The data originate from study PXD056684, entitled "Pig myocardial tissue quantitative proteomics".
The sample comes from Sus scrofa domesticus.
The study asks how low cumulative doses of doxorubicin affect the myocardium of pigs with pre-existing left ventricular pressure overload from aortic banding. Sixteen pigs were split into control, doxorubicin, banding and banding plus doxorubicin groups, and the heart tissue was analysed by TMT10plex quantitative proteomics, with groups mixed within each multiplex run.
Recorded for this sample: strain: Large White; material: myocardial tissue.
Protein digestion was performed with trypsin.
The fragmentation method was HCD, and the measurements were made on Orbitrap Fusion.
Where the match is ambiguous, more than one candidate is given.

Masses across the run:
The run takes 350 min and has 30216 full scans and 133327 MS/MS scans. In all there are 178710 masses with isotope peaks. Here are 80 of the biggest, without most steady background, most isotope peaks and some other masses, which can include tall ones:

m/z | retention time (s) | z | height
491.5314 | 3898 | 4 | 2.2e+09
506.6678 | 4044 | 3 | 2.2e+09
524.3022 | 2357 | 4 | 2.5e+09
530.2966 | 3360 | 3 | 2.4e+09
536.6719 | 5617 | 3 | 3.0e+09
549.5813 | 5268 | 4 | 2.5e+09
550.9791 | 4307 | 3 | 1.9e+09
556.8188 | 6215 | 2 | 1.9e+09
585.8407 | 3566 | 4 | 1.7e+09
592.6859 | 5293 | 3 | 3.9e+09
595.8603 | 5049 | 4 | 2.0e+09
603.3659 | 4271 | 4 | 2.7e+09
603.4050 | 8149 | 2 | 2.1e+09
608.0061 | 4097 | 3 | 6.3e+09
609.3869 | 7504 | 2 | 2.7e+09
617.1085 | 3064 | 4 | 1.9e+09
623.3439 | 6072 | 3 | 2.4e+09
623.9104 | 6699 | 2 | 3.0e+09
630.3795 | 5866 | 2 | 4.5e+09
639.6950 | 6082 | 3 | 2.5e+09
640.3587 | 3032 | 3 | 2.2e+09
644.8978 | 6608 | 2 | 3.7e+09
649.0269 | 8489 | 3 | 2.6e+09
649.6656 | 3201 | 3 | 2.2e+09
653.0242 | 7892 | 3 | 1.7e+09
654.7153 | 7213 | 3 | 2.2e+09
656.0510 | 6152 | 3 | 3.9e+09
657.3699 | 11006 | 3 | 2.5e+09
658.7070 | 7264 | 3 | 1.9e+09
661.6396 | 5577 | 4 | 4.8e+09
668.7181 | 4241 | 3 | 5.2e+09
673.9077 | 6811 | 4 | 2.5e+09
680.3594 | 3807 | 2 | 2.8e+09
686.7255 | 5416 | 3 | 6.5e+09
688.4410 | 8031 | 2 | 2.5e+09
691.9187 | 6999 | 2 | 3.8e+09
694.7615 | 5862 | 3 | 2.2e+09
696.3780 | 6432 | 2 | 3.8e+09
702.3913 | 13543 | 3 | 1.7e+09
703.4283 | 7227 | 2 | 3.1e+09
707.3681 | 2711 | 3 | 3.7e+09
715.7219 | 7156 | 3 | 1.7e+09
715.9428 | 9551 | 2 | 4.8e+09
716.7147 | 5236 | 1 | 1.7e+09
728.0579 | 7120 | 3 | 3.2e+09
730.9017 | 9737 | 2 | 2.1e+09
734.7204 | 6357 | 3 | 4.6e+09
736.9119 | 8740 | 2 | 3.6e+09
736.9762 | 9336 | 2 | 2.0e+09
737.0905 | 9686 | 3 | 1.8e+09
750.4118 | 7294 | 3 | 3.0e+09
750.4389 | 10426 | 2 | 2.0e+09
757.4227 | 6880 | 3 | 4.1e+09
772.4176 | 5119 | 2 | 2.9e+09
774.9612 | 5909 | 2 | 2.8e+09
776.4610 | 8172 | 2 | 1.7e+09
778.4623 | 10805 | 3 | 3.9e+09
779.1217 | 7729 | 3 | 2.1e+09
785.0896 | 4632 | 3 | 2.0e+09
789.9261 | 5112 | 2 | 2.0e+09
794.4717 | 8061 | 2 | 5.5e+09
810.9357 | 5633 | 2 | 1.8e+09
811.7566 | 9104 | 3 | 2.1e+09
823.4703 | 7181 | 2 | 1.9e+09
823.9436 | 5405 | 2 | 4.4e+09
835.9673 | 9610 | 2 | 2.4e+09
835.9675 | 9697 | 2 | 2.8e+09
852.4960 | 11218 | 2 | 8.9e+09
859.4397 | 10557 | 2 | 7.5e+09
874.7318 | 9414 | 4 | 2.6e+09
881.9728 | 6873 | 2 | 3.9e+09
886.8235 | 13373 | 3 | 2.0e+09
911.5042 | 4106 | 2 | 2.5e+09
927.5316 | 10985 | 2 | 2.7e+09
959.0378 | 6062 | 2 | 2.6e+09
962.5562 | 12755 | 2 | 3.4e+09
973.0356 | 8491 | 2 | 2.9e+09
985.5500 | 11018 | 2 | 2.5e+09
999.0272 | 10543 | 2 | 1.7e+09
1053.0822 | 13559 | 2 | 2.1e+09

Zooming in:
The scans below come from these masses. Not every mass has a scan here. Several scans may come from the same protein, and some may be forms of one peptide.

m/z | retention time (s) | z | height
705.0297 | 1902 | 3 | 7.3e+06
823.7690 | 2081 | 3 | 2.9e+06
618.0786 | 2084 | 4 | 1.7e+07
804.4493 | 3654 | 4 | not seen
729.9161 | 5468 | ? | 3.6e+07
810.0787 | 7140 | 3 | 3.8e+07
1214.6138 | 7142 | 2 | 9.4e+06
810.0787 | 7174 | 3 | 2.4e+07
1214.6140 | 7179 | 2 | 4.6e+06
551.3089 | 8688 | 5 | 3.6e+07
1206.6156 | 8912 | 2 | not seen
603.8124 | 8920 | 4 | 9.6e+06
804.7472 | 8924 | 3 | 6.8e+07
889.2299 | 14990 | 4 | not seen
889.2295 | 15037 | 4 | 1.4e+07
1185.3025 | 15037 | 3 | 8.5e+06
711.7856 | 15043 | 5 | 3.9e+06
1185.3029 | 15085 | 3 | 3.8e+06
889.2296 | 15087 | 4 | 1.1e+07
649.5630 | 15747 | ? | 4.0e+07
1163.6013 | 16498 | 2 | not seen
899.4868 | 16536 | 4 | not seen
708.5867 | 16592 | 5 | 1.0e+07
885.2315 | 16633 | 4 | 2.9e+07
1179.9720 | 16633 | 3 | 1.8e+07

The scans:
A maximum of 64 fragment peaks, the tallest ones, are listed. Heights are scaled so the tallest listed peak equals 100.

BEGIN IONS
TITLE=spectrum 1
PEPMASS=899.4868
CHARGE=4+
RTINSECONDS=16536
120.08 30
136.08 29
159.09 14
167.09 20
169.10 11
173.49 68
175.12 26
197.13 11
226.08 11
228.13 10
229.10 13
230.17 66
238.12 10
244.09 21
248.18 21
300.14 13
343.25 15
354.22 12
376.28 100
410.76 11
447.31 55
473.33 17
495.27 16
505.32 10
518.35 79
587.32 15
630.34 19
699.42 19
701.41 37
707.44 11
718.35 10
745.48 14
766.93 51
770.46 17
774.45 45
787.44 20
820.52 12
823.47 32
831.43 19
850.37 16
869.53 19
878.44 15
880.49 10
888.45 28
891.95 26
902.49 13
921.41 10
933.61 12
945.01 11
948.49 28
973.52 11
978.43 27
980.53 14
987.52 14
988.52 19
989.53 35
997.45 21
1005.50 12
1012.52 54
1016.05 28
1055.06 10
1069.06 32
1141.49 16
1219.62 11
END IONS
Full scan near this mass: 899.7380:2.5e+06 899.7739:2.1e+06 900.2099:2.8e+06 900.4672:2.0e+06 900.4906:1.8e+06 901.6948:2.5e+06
Proposed peptide: [TMT6plex]-LEDSLWTGLTDQH[Carbamidomethyl]IQIPMAITAENLAAK[TMT6plex]
Estimated confidence: 40%
From: Acetyl-CoA acyltransferase 2 (ACAA2, A0A8D0NUH5), if the peptide is right
Fragment ions: 376.28 (y1) | 447.31 (y2) | 518.35 (y3) | 745.48 (y5) | 343.25 (b1) | 587.32 (b3) | 787.44 (b5) | 973.52 (b6) | 891.95 (b13^2) | 948.49 (b14^2) | 1012.52 (b15^2) | 1069.06 (b16^2) | 300.14 (int(PMA)) | 159.09 (immonium W) | 230.17 (intact tag)

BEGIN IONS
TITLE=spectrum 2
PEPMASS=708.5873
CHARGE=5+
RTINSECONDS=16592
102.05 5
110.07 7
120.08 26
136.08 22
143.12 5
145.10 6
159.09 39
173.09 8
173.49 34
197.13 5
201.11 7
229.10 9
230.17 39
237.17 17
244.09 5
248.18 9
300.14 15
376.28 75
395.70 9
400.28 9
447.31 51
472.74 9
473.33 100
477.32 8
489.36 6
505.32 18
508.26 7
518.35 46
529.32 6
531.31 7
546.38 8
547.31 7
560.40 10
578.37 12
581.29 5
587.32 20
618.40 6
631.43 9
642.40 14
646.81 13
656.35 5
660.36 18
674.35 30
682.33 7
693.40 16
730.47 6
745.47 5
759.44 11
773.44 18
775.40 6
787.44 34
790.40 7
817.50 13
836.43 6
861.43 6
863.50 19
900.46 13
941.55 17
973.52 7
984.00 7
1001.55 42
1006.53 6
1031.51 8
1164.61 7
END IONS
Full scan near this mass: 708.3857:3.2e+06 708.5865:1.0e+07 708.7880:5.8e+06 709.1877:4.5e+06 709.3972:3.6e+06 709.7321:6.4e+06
Proposed peptide: [TMT6plex]-LEDSLWTGLTDQHIQIPMAITAENLAAK[TMT6plex] isolated at M+1
Estimated confidence: 90%
From: Acetyl-CoA acyltransferase 2 (ACAA2, A0A8D0NUH5)
Fragment ions: 376.28 (y1) | 447.31 (y2) | 518.35 (y3) | 631.43 (y4) | 745.47 (y5) | 693.40 (y17^3) | 587.32 (b3) | 674.35 (b4) | 787.44 (b5) | 973.52 (b6) | 984.00 (b15^2) | 656.35 (b4-H2O) | 759.44 (a5) | 300.14 (int(PMA)) | 102.05 (immonium E) | 110.07 (immonium H) | 159.09 (immonium W) | 230.17 (intact tag)

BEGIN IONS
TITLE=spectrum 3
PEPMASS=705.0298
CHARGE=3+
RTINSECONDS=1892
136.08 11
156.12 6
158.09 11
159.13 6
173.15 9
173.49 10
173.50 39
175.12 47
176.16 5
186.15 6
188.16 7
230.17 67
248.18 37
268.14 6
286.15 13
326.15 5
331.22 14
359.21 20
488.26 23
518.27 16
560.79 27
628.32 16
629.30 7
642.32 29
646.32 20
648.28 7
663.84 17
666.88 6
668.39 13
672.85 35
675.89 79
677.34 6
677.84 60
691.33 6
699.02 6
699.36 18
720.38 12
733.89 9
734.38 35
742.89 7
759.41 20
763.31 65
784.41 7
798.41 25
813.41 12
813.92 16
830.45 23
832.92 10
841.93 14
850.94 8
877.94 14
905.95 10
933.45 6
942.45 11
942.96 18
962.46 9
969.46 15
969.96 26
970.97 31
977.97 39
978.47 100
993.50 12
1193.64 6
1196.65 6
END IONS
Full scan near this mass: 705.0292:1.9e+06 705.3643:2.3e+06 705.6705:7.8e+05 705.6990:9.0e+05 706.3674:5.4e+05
Proposed peptide: [TMT6plex]-EEC[Carbamidomethyl]DK[TMT6plex]YALQSQQR
Estimated confidence: 99%
From: Acetyl-CoA acyltransferase 2 (ACAA2, A0A8D0NUH5)
Fragment ions: 175.12 (y1) | 518.27 (y4) | 646.32 (y5) | 759.41 (y6) | 830.45 (y7) | 993.50 (y8) | 675.89 (y9^2) | 813.41 (y11^2) | 877.94 (y12^2) | 359.21 (b1) | 488.26 (b2) | 648.28 (b3) | 763.31 (b4) | 560.79 (b5^2) | 642.32 (b6^2) | 677.84 (b7^2) | 734.38 (b8^2) | 798.41 (b9^2) | 841.93 (b10^2) | 905.95 (b11^2) | 158.09 (y1-NH3) | 286.15 (y2-NH3) | 628.32 (y5-H2O) | 629.30 (y5-NH3) | 666.88 (y9-H2O^2) | 832.92 (b10-H2O^2) | 331.22 (a1) | 699.02 (precursor-H2O^3) | 699.36 (precursor-NH3^3) | 136.08 (immonium Y) | 230.17 (intact tag) | 813.92 (y11^2 M+1)

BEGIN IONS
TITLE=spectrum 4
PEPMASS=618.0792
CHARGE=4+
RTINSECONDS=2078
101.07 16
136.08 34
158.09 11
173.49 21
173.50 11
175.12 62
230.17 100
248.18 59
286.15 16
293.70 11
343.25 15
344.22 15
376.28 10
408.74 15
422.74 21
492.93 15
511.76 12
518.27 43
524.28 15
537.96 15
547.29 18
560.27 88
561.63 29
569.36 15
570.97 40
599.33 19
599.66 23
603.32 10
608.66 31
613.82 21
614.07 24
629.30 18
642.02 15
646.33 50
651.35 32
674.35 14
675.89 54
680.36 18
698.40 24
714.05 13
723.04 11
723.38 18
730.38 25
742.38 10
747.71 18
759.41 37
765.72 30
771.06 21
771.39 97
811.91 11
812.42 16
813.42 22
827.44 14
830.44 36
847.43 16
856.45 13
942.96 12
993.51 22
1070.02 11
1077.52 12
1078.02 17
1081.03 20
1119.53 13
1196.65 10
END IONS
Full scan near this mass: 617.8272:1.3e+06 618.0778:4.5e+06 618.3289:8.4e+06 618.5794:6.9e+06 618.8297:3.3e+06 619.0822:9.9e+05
Against scan 3, the neutral mass is about 356.22 Da heavier. Recurring here: that scan's y1, y4, y5, y6, y7, y8, y9^2 and y11^2. Moved by the same mass: that scan's b4 to 1119.53 (b7 here).
Proposed peptide: [TMT6plex]-ISREEC[Carbamidomethyl]DK[TMT6plex]YALQSQQR
Estimated confidence: 99%
From: Acetyl-CoA acyltransferase 2 (ACAA2, A0A8D0NUH5)
Fragment ions: 175.12 (y1) | 518.27 (y4) | 646.33 (y5) | 759.41 (y6) | 830.44 (y7) | 993.51 (y8) | 675.89 (y9^2) | 813.42 (y11^2) | 343.25 (b1) | 293.70 (b3^2) | 422.74 (b5^2) | 1119.53 (b7) | 560.27 (b7^2) | 492.93 (b8^3) | 547.29 (b9^3) | 570.97 (b10^3) | 608.66 (b11^3) | 651.35 (b12^3) | 680.36 (b13^3) | 723.04 (b14^3) | 158.09 (y1-NH3) | 286.15 (y2-NH3) | 629.30 (y5-NH3) | 742.38 (y6-NH3) | 569.36 (b3-NH3) | 698.40 (b4-NH3) | 827.44 (b5-NH3) | 730.38 (b8-NH3^2) | 811.91 (b9-NH3^2) | 847.43 (b10-NH3^2) | 613.82 (precursor-NH3^4) | 101.07 (immonium Q) | 136.08 (immonium Y) | 230.17 (intact tag) | 614.07 (precursor-NH3^4 M+1) | 723.38 (b14^3 M+1) | 812.42 (b9-NH3^2 M+1)

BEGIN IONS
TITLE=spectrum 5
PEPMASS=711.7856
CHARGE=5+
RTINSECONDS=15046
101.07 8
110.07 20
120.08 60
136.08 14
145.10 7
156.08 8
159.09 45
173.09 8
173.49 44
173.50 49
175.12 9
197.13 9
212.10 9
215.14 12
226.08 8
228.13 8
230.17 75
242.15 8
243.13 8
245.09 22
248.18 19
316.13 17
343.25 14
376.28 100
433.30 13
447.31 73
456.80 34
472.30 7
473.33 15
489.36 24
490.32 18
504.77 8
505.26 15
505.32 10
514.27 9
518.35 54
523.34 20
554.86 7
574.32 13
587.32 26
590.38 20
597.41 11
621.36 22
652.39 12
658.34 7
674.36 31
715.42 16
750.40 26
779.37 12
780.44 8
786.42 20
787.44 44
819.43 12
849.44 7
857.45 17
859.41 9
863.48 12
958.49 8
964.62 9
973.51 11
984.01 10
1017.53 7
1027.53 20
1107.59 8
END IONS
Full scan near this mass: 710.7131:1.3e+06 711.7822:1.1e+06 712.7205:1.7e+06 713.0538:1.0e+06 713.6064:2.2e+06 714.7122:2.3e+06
Proposed peptide: [TMT6plex]-LEDSLWTGLTDQHIQIPM[Oxidation]AITAENLAAK[TMT6plex] isolated at M+1
Estimated confidence: 75%
Lower-ranked matches: [TMT6plex]-LEDSLWTGLTDQHIQIP[Oxidation]MAITAENLAAK[TMT6plex] isolated at M+1 (15%)
These differ only in where the modification sits.
From: Acetyl-CoA acyltransferase 2 (ACAA2, A0A8D0NUH5)
Fragment ions (first sequence): 376.28 (y1) | 447.31 (y2) | 518.35 (y3) | 343.25 (b1) | 472.30 (b2) | 587.32 (b3) | 674.36 (b4) | 787.44 (b5) | 973.51 (b6) | 984.01 (b15^2) | 316.13 (int(PM[Oxidation]A)) | 101.07 (immonium Q) | 110.07 (immonium H) | 159.09 (immonium W) | 230.17 (intact tag)

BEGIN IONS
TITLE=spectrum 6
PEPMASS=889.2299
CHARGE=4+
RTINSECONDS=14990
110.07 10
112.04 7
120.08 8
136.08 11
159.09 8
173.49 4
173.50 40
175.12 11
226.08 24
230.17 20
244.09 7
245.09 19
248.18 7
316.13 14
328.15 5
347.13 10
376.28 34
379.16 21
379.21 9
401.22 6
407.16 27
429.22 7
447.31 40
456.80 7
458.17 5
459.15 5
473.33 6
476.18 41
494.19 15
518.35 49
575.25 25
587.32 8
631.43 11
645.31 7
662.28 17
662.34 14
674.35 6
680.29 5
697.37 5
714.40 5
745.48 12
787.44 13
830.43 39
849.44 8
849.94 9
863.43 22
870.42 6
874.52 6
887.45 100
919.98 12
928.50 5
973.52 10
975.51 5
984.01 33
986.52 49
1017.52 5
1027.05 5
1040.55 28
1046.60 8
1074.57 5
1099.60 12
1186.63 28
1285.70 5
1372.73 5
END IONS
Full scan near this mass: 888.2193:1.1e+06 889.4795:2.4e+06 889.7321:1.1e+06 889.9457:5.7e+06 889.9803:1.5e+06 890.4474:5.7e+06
Proposed peptide: [TMT6plex]-LEDSLWTGLTDQHIQIPM[Oxidation]AITAENLAAK[TMT6plex]
Estimated confidence: 99%
From: Acetyl-CoA acyltransferase 2 (ACAA2, A0A8D0NUH5)
Fragment ions: 376.28 (y1) | 447.31 (y2) | 518.35 (y3) | 631.43 (y4) | 745.48 (y5) | 874.52 (y6) | 1046.60 (y8) | 587.32 (b3) | 674.35 (b4) | 787.44 (b5) | 973.52 (b6) | 1074.57 (b7) | 863.43 (b13^2) | 919.98 (b14^2) | 984.01 (b15^2) | 1040.55 (b16^2) | 316.13 (int(PM[Oxidation]A)) | 379.21 (int(QHI)) | 429.22 (int(IPM[Oxidation]A)) | 110.07 (immonium H) | 159.09 (immonium W) | 230.17 (intact tag)

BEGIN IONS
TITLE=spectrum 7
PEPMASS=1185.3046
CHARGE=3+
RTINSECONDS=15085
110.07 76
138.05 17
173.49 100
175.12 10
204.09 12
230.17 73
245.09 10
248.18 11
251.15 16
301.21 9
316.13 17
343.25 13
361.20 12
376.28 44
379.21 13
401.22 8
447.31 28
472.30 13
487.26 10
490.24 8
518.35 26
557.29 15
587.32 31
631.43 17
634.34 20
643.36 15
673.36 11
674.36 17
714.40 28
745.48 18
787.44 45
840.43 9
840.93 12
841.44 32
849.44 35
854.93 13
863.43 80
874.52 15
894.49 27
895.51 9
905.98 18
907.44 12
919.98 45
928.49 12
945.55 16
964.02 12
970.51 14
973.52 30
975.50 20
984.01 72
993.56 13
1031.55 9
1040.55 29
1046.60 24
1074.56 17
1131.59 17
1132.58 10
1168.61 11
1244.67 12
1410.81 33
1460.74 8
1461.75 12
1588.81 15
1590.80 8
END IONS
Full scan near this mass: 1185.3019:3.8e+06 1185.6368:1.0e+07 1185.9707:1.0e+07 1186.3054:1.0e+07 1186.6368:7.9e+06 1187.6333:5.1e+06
Same neutral mass as scan 6, at another charge, but 2 min later. Recurring here: scan 6's b16^2, y1, y2, y3, y4, y5, y6 and y8.
Proposed peptide: [TMT6plex]-LEDSLWTGLTDQHIQIPM[Oxidation]AITAENLAAK[TMT6plex]
Estimated confidence: 99%
From: Acetyl-CoA acyltransferase 2 (ACAA2, A0A8D0NUH5)
Fragment ions: 376.28 (y1) | 447.31 (y2) | 518.35 (y3) | 631.43 (y4) | 745.48 (y5) | 874.52 (y6) | 945.55 (y7) | 1046.60 (y8) | 343.25 (b1) | 472.30 (b2) | 587.32 (b3) | 674.36 (b4) | 787.44 (b5) | 973.52 (b6) | 1074.56 (b7) | 1131.59 (b8) | 1244.67 (b9) | 1460.74 (b11) | 1588.81 (b12) | 863.43 (b13^2) | 919.98 (b14^2) | 984.01 (b15^2) | 1040.55 (b16^2) | 1410.81 (y12-CH4SO) | 854.93 (b13-NH3^2) | 975.50 (b15-NH3^2) | 1031.55 (b16-H2O^2) | 245.09 (int(PM[Oxidation])) | 251.15 (int(HI)) | 316.13 (int(PM[Oxidation]A)) | 379.21 (int(QHI)) | 401.22 (int(LWT)) | 110.07 (immonium H) | 230.17 (intact tag) | 1461.75 (b11 M+1)

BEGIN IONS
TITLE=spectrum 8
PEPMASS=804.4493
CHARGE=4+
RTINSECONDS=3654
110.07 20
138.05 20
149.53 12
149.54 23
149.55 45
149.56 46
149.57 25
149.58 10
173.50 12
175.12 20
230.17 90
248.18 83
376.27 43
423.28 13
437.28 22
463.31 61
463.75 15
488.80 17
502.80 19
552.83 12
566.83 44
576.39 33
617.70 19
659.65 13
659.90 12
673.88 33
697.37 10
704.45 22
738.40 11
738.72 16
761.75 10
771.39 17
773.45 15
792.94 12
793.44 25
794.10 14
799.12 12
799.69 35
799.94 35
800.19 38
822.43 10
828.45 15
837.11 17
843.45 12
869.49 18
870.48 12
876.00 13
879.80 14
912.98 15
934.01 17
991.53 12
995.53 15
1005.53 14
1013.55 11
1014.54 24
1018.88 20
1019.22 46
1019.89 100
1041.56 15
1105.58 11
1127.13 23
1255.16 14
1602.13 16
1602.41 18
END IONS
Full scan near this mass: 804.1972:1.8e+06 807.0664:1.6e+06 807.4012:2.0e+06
Proposed peptide: [TMT6plex]-GK[TMT6plex]QTMQVDEHARPQTTLEQLSK[TMT6plex] isolated at M+2
Estimated confidence: 99%
From: Acetyl-CoA acyltransferase 2 (ACAA2, A0A8D0NUH5)
Fragment ions: 376.27 (y1) | 463.31 (y2) | 576.39 (y3) | 704.45 (y4) | 869.49 (y13^2) | 934.01 (y14^2) | 991.53 (y15^2) | 437.28 (b4^2) | 502.80 (b5^2) | 566.83 (b6^2) | 673.88 (b8^2) | 738.40 (b9^2) | 794.10 (b17^3) | 1255.16 (b18^2) | 837.11 (b18^3) | 879.80 (b19^3) | 799.69 (precursor-NH3^4) | 110.07 (immonium H) | 230.17 (intact tag) | 799.94 (precursor-NH3^4 M+1) | 800.19 (precursor-NH3^4 M+2)

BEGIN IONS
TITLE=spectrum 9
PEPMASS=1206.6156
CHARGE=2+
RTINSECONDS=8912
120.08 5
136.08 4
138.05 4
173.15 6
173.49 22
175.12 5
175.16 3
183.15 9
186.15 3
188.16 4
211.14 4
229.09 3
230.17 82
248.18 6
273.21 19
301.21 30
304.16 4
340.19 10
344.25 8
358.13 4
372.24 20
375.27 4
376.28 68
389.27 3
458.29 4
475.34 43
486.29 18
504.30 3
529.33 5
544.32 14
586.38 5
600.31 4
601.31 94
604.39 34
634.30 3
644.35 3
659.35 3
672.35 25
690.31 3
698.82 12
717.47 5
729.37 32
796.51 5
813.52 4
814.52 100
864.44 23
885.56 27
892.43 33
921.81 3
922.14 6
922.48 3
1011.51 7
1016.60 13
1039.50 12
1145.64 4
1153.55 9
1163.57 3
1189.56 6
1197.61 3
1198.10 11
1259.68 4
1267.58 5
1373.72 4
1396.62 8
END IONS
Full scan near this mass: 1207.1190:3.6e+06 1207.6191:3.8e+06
Proposed peptide: [TMT6plex]-AANDAGYFNNEMAPIEVK[TMT6plex]
Estimated confidence: 99%
From: Acetyl-CoA acyltransferase 2 (ACAA2, A0A8D0NUH5)
Fragment ions: 376.28 (y1) | 475.34 (y2) | 604.39 (y3) | 717.47 (y4) | 814.52 (y5) | 885.56 (y6) | 1016.60 (y7) | 1145.64 (y8) | 1259.68 (y9) | 1373.72 (y10) | 301.21 (b1) | 372.24 (b2) | 486.29 (b3) | 601.31 (b4) | 672.35 (b5) | 729.37 (b6) | 892.43 (b7) | 1039.50 (b8) | 1153.55 (b9) | 1267.58 (b10) | 1396.62 (b11) | 586.38 (y3-H2O) | 796.51 (y5-H2O) | 273.21 (a1) | 344.25 (a2) | 458.29 (a3) | 644.35 (a5) | 864.44 (a7) | 1011.51 (a8) | 1197.61 (precursor-H2O^2) | 1198.10 (precursor-NH3^2) | 183.15 (int(PI-CO)) | 211.14 (int(PI)) | 229.09 (int(NN)) | 340.19 (int(PIE)) | 358.13 (int(NNE)) | 120.08 (immonium F) | 136.08 (immonium Y) | 230.17 (intact tag)

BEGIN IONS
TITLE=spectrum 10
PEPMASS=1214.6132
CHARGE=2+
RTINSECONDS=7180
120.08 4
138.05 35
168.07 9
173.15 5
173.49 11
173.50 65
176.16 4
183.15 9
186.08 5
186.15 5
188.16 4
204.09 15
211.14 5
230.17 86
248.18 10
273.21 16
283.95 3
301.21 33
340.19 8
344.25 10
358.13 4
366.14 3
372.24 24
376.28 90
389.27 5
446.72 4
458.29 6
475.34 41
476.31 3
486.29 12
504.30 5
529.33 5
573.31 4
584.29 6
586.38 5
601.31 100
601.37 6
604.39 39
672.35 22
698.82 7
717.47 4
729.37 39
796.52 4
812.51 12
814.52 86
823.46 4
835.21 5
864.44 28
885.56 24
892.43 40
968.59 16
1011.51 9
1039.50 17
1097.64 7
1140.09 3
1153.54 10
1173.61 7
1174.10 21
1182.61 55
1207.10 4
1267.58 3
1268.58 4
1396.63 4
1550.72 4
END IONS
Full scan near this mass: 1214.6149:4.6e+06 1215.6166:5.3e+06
Relative to scan 9, the neutral mass is about 16.00 Da heavier. Shared peaks include scan 9's b9, b11, y1, y2, y3, y4, y5 and y6.
Proposed peptide: [TMT6plex]-AANDAGYFNNEM[Oxidation]APIEVK[TMT6plex]
Estimated confidence: 99%
From: Acetyl-CoA acyltransferase 2 (ACAA2, A0A8D0NUH5)
Fragment ions: 376.28 (y1) | 475.34 (y2) | 604.39 (y3) | 717.47 (y4) | 814.52 (y5) | 885.56 (y6) | 301.21 (b1) | 372.24 (b2) | 486.29 (b3) | 601.31 (b4) | 672.35 (b5) | 729.37 (b6) | 892.43 (b7) | 1039.50 (b8) | 1153.54 (b9) | 1396.63 (b11) | 586.38 (y3-H2O) | 796.52 (y5-H2O) | 968.59 (y7-CH4SO) | 1097.64 (y8-CH4SO) | 584.29 (b4-NH3) | 273.21 (a1) | 344.25 (a2) | 458.29 (a3) | 573.31 (a4) | 864.44 (a7) | 1011.51 (a8) | 1182.61 (precursor-CH4SO^2) | 183.15 (int(PI-CO)) | 211.14 (int(PI)) | 340.19 (int(PIE)) | 358.13 (int(NNE)) | 120.08 (immonium F) | 230.17 (intact tag)

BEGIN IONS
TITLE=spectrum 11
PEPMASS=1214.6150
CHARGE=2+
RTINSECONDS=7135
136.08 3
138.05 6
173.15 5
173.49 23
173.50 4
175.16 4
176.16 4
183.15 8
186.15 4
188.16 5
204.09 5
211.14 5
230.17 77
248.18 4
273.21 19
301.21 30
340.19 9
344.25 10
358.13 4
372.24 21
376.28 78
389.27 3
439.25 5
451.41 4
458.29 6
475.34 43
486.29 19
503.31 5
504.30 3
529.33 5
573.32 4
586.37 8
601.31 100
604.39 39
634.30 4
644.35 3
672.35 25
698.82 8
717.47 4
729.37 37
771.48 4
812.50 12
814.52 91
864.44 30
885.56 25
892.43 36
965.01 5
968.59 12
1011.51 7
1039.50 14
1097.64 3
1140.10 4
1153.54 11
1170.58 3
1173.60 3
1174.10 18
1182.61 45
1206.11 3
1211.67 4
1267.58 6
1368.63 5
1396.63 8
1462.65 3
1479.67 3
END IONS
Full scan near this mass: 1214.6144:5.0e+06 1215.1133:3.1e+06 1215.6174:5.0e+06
Same precursor as scan 10. The peaks in common include scan 10's b9, b11, y1, y2, y3, y4, y5 and y6.
Proposed peptide: [TMT6plex]-AANDAGYFNNEM[Oxidation]APIEVK[TMT6plex]
Estimated confidence: 99%
From: Acetyl-CoA acyltransferase 2 (ACAA2, A0A8D0NUH5)
Fragment ions: 376.28 (y1) | 475.34 (y2) | 604.39 (y3) | 717.47 (y4) | 814.52 (y5) | 885.56 (y6) | 301.21 (b1) | 372.24 (b2) | 486.29 (b3) | 601.31 (b4) | 672.35 (b5) | 729.37 (b6) | 892.43 (b7) | 1039.50 (b8) | 1153.54 (b9) | 1267.58 (b10) | 1396.63 (b11) | 586.37 (y3-H2O) | 968.59 (y7-CH4SO) | 1097.64 (y8-CH4SO) | 1211.67 (y9-CH4SO) | 1479.67 (b12-CH4SO) | 273.21 (a1) | 344.25 (a2) | 458.29 (a3) | 573.32 (a4) | 644.35 (a5) | 864.44 (a7) | 1011.51 (a8) | 1368.63 (a11) | 1182.61 (precursor-CH4SO^2) | 1206.11 (precursor-NH3^2) | 183.15 (int(PI-CO)) | 211.14 (int(PI)) | 340.19 (int(PIE)) | 358.13 (int(NNE)) | 439.25 (int(PIEV)) | 136.08 (immonium Y) | 230.17 (intact tag)

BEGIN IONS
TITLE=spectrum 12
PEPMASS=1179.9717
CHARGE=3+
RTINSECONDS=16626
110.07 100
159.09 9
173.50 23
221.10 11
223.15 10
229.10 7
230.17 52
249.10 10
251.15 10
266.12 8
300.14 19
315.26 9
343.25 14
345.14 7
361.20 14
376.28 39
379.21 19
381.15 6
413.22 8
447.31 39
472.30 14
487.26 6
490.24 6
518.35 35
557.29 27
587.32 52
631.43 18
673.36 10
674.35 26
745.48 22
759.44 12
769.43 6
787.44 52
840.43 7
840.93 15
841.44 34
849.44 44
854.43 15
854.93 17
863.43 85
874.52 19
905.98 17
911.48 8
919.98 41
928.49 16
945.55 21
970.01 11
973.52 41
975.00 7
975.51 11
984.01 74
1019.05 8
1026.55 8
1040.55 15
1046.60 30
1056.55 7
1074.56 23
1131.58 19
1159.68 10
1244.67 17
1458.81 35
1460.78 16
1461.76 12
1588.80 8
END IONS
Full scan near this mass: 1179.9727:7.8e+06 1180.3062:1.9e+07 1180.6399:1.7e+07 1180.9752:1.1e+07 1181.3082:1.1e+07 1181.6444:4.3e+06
Relative to scan 6, the neutral mass is about 16.00 Da lighter. The peaks in common include that scan's b16^2, y1, y2, y3, y4, y5, y6 and y8.
Proposed peptide: [TMT6plex]-LEDSLWTGLTDQHIQIPMAITAENLAAK[TMT6plex]
Estimated confidence: 99%
From: Acetyl-CoA acyltransferase 2 (ACAA2, A0A8D0NUH5)
Fragment ions: 376.28 (y1) | 447.31 (y2) | 518.35 (y3) | 631.43 (y4) | 745.48 (y5) | 874.52 (y6) | 945.55 (y7) | 1046.60 (y8) | 1159.68 (y9) | 1458.81 (y12) | 343.25 (b1) | 472.30 (b2) | 587.32 (b3) | 674.35 (b4) | 787.44 (b5) | 973.52 (b6) | 1074.56 (b7) | 1131.58 (b8) | 1244.67 (b9) | 1588.80 (b12) | 863.43 (b13^2) | 919.98 (b14^2) | 984.01 (b15^2) | 1040.55 (b16^2) | 769.43 (b5-H2O) | 1056.55 (b7-H2O) | 854.43 (b13-H2O^2) | 854.93 (b13-NH3^2) | 975.00 (b15-H2O^2) | 315.26 (a1) | 759.44 (a5) | 223.15 (int(HI-CO)) | 229.10 (int(PM)) | 251.15 (int(HI)) | 266.12 (int(QH)) | 300.14 (int(PMA)) | 345.14 (int(TDQ)) | 379.21 (int(QHI)) | 381.15 (int(DQH)) | 413.22 (int(IPMA)) | 110.07 (immonium H) | 159.09 (immonium W) | 230.17 (intact tag) | 975.51 (b15-H2O^2 M+1)

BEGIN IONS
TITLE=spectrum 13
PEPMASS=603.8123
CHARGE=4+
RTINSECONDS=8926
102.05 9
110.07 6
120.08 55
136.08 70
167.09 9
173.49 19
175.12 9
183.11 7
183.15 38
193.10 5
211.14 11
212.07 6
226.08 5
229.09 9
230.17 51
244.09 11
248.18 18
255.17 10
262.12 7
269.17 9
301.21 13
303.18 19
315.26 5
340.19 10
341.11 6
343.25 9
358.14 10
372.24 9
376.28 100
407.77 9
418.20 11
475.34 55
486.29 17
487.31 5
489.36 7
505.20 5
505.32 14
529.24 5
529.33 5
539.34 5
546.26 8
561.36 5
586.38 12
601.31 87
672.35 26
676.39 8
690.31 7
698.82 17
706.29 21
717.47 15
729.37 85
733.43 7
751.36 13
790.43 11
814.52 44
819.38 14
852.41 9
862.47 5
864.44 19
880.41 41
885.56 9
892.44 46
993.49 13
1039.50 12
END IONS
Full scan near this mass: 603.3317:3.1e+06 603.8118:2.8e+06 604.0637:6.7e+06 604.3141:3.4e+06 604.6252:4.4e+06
The same neutral mass as scan 9, in a different charge state and at about the same time. Shared peaks include that scan's b6, b7, b8, y1, y2, y4, y5 and y6.
Proposed peptide: [TMT6plex]-AANDAGYFNNEMAPIEVK[TMT6plex]
Estimated confidence: 99%
From: Acetyl-CoA acyltransferase 2 (ACAA2, A0A8D0NUH5)
Fragment ions: 376.28 (y1) | 475.34 (y2) | 717.47 (y4) | 814.52 (y5) | 407.77 (y5^2) | 885.56 (y6) | 301.21 (b1) | 372.24 (b2) | 486.29 (b3) | 601.31 (b4) | 672.35 (b5) | 729.37 (b6) | 892.44 (b7) | 1039.50 (b8) | 586.38 (y3-H2O) | 864.44 (a7) | 183.15 (int(PI-CO)) | 211.14 (int(PI)) | 226.08 (int(NE-H2O)) | 229.09 (int(NN)) | 244.09 (int(NE)) | 262.12 (int(FN)) | 340.19 (int(PIE)) | 358.14 (int(NNE)) | 505.20 (int(FNNE)) | 102.05 (immonium E) | 120.08 (immonium F) | 136.08 (immonium Y) | 230.17 (intact tag)

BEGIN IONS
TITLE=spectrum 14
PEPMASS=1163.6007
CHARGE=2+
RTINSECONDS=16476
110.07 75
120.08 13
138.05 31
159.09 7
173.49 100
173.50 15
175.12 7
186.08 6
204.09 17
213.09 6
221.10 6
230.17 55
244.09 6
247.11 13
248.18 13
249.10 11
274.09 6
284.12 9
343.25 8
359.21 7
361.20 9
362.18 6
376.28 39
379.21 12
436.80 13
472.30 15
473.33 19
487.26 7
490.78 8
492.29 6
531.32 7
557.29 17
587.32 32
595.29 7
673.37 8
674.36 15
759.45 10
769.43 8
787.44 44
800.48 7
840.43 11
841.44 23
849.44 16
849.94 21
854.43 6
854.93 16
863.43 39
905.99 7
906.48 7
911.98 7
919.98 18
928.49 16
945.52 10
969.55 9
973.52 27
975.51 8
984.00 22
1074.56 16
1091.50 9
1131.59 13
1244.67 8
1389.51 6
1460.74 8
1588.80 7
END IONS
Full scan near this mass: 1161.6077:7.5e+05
Against scan 12, the neutral mass is about 1211.71 Da lighter. The peaks in common include scan 12's b6, b7, b8, b9, b12, b13^2, b14^2 and b15^2. Moved by the same mass: scan 12's y12 to 247.11 (y2 here).
Proposed peptide: [TMT6plex]-LEDSLWTGLTDQHIQIPM
Estimated confidence: 99%
From: Acetyl-CoA acyltransferase 2 (ACAA2, A0A8D0NUH5)
Fragment ions: 247.11 (y2) | 343.25 (b1) | 472.30 (b2) | 587.32 (b3) | 674.36 (b4) | 787.44 (b5) | 973.52 (b6) | 1074.56 (b7) | 1131.59 (b8) | 1244.67 (b9) | 1460.74 (b11) | 1588.80 (b12) | 863.43 (b13^2) | 919.98 (b14^2) | 984.00 (b15^2) | 769.43 (b5-H2O) | 854.43 (b13-H2O^2) | 759.45 (a5) | 945.52 (a6) | 244.09 (int(DQ)) | 379.21 (int(QHI)) | 492.29 (int(HIQI)) | 110.07 (immonium H) | 159.09 (immonium W) | 230.17 (intact tag)

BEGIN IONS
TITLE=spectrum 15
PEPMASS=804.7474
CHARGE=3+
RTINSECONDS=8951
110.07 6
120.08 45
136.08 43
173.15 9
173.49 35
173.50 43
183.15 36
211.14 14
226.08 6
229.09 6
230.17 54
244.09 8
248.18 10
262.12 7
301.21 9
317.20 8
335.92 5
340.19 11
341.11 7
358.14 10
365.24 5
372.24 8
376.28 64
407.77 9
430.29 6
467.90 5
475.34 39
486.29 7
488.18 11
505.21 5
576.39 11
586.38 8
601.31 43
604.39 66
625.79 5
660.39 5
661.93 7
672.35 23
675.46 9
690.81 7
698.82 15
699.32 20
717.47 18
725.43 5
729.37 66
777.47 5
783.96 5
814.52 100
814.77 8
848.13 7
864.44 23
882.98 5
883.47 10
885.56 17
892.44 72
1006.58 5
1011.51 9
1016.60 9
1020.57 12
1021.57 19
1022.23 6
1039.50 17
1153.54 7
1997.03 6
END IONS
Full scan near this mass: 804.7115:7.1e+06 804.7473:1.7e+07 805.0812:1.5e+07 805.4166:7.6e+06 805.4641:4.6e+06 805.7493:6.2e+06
The same neutral mass as scan 13, at another charge and at about the same time. The peaks in common include that scan's b7, b8, y1, y2, y4, y5, y5^2 and y6.
Proposed peptide: [TMT6plex]-AANDAGYFNNEMAPIEVK[TMT6plex]
Estimated confidence: 99%
From: Acetyl-CoA acyltransferase 2 (ACAA2, A0A8D0NUH5)
Fragment ions: 376.28 (y1) | 475.34 (y2) | 604.39 (y3) | 717.47 (y4) | 814.52 (y5) | 407.77 (y5^2) | 885.56 (y6) | 1016.60 (y7) | 301.21 (b1) | 372.24 (b2) | 486.29 (b3) | 601.31 (b4) | 672.35 (b5) | 729.37 (b6) | 892.44 (b7) | 1039.50 (b8) | 1153.54 (b9) | 586.38 (y3-H2O) | 864.44 (a7) | 1011.51 (a8) | 183.15 (int(PI-CO)) | 211.14 (int(PI)) | 226.08 (int(NE-H2O)) | 229.09 (int(NN)) | 244.09 (int(NE)) | 262.12 (int(FN)) | 340.19 (int(PIE)) | 358.14 (int(NNE)) | 505.21 (int(FNNE)) | 120.08 (immonium F) | 136.08 (immonium Y) | 230.17 (intact tag)

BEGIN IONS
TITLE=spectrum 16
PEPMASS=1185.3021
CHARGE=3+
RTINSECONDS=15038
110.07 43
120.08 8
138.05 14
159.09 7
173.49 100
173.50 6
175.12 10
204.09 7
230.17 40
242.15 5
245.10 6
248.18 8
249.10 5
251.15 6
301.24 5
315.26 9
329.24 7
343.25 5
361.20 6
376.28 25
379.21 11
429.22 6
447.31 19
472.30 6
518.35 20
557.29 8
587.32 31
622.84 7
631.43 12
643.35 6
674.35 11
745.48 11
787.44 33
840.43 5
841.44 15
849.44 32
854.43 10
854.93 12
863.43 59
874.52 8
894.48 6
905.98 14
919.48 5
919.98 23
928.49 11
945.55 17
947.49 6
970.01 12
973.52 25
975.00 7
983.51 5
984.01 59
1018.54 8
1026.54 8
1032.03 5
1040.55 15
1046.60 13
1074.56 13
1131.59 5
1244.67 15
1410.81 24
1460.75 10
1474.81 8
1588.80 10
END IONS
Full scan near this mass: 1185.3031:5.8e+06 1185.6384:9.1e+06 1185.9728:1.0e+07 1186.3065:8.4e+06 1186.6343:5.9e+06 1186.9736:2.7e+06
The same neutral mass as scan 6, in a different charge state. Shared peaks include that scan's b16^2, y1, y2, y3, y4, y5, y6 and y8.
Proposed peptide: [TMT6plex]-LEDSLWTGLTDQHIQIPM[Oxidation]AITAENLAAK[TMT6plex]
Estimated confidence: 99%
From: Acetyl-CoA acyltransferase 2 (ACAA2, A0A8D0NUH5)
Fragment ions: 376.28 (y1) | 447.31 (y2) | 518.35 (y3) | 631.43 (y4) | 745.48 (y5) | 874.52 (y6) | 945.55 (y7) | 1046.60 (y8) | 1474.81 (y12) | 343.25 (b1) | 472.30 (b2) | 587.32 (b3) | 674.35 (b4) | 787.44 (b5) | 973.52 (b6) | 1074.56 (b7) | 1131.59 (b8) | 1244.67 (b9) | 1460.75 (b11) | 1588.80 (b12) | 863.43 (b13^2) | 919.98 (b14^2) | 984.01 (b15^2) | 1040.55 (b16^2) | 1410.81 (y12-CH4SO) | 854.43 (b13-H2O^2) | 854.93 (b13-NH3^2) | 975.00 (b15-H2O^2) | 1032.03 (b16-NH3^2) | 315.26 (a1) | 242.15 (int(IQ)) | 245.10 (int(PM[Oxidation])) | 251.15 (int(HI)) | 379.21 (int(QHI)) | 429.22 (int(IPM[Oxidation]A)) | 110.07 (immonium H) | 159.09 (immonium W) | 230.17 (intact tag)

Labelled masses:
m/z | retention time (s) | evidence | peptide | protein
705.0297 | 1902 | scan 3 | [TMT6plex]-EEC[Carbamidomethyl]DK[TMT6plex]YALQSQQR | ACAA2
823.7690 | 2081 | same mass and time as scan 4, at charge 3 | [TMT6plex]-ISREEC[Carbamidomethyl]DK[TMT6plex]YALQSQQR | ACAA2
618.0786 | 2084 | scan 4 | [TMT6plex]-ISREEC[Carbamidomethyl]DK[TMT6plex]YALQSQQR | ACAA2
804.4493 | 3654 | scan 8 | [TMT6plex]-GK[TMT6plex]QTMQVDEHARPQTTLEQLSK[TMT6plex] isolated at M+2 | ACAA2
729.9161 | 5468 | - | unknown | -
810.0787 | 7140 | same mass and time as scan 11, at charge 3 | [TMT6plex]-AANDAGYFNNEM[Oxidation]APIEVK[TMT6plex] | ACAA2
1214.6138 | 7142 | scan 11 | [TMT6plex]-AANDAGYFNNEM[Oxidation]APIEVK[TMT6plex] | ACAA2
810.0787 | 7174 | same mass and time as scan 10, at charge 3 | [TMT6plex]-AANDAGYFNNEM[Oxidation]APIEVK[TMT6plex] | ACAA2
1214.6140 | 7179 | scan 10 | [TMT6plex]-AANDAGYFNNEM[Oxidation]APIEVK[TMT6plex] | ACAA2
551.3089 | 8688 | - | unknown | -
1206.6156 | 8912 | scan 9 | [TMT6plex]-AANDAGYFNNEMAPIEVK[TMT6plex] | ACAA2
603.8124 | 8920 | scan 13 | [TMT6plex]-AANDAGYFNNEMAPIEVK[TMT6plex] | ACAA2
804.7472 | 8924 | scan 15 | [TMT6plex]-AANDAGYFNNEMAPIEVK[TMT6plex] | ACAA2
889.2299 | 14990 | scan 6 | [TMT6plex]-LEDSLWTGLTDQHIQIPM[Oxidation]AITAENLAAK[TMT6plex] | ACAA2
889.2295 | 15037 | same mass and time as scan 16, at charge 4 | [TMT6plex]-LEDSLWTGLTDQHIQIPM[Oxidation]AITAENLAAK[TMT6plex] | ACAA2
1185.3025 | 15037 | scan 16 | [TMT6plex]-LEDSLWTGLTDQHIQIPM[Oxidation]AITAENLAAK[TMT6plex] | ACAA2
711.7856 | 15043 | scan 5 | [TMT6plex]-LEDSLWTGLTDQHIQIPM[Oxidation]AITAENLAAK[TMT6plex] isolated at M+1 (site uncertain) | ACAA2
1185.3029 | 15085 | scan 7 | [TMT6plex]-LEDSLWTGLTDQHIQIPM[Oxidation]AITAENLAAK[TMT6plex] | ACAA2
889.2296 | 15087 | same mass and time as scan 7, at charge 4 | [TMT6plex]-LEDSLWTGLTDQHIQIPM[Oxidation]AITAENLAAK[TMT6plex] | ACAA2
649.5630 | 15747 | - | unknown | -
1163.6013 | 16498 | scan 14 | [TMT6plex]-LEDSLWTGLTDQHIQIPM | ACAA2
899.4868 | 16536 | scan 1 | [TMT6plex]-LEDSLWTGLTDQH[Carbamidomethyl]IQIPMAITAENLAAK[TMT6plex] (only a guess) | ACAA2, if the peptide is right
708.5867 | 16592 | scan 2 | [TMT6plex]-LEDSLWTGLTDQHIQIPMAITAENLAAK[TMT6plex] isolated at M+1 | ACAA2
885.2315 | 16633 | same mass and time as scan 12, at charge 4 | [TMT6plex]-LEDSLWTGLTDQHIQIPMAITAENLAAK[TMT6plex] | ACAA2
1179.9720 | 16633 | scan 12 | [TMT6plex]-LEDSLWTGLTDQHIQIPMAITAENLAAK[TMT6plex] | ACAA2

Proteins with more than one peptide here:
- Scans 2, 3, 4, 5, 6, 7, 8, 9, 10, 11, 12, 13, 14, 15 and 16: 6 peptides of Acetyl-CoA acyltransferase 2 (ACAA2, A0A8D0NUH5). These scans cover residues 144-171, 174-189, 192-209 and 213-234 of its 398 residues. Scan 1 may belong here too.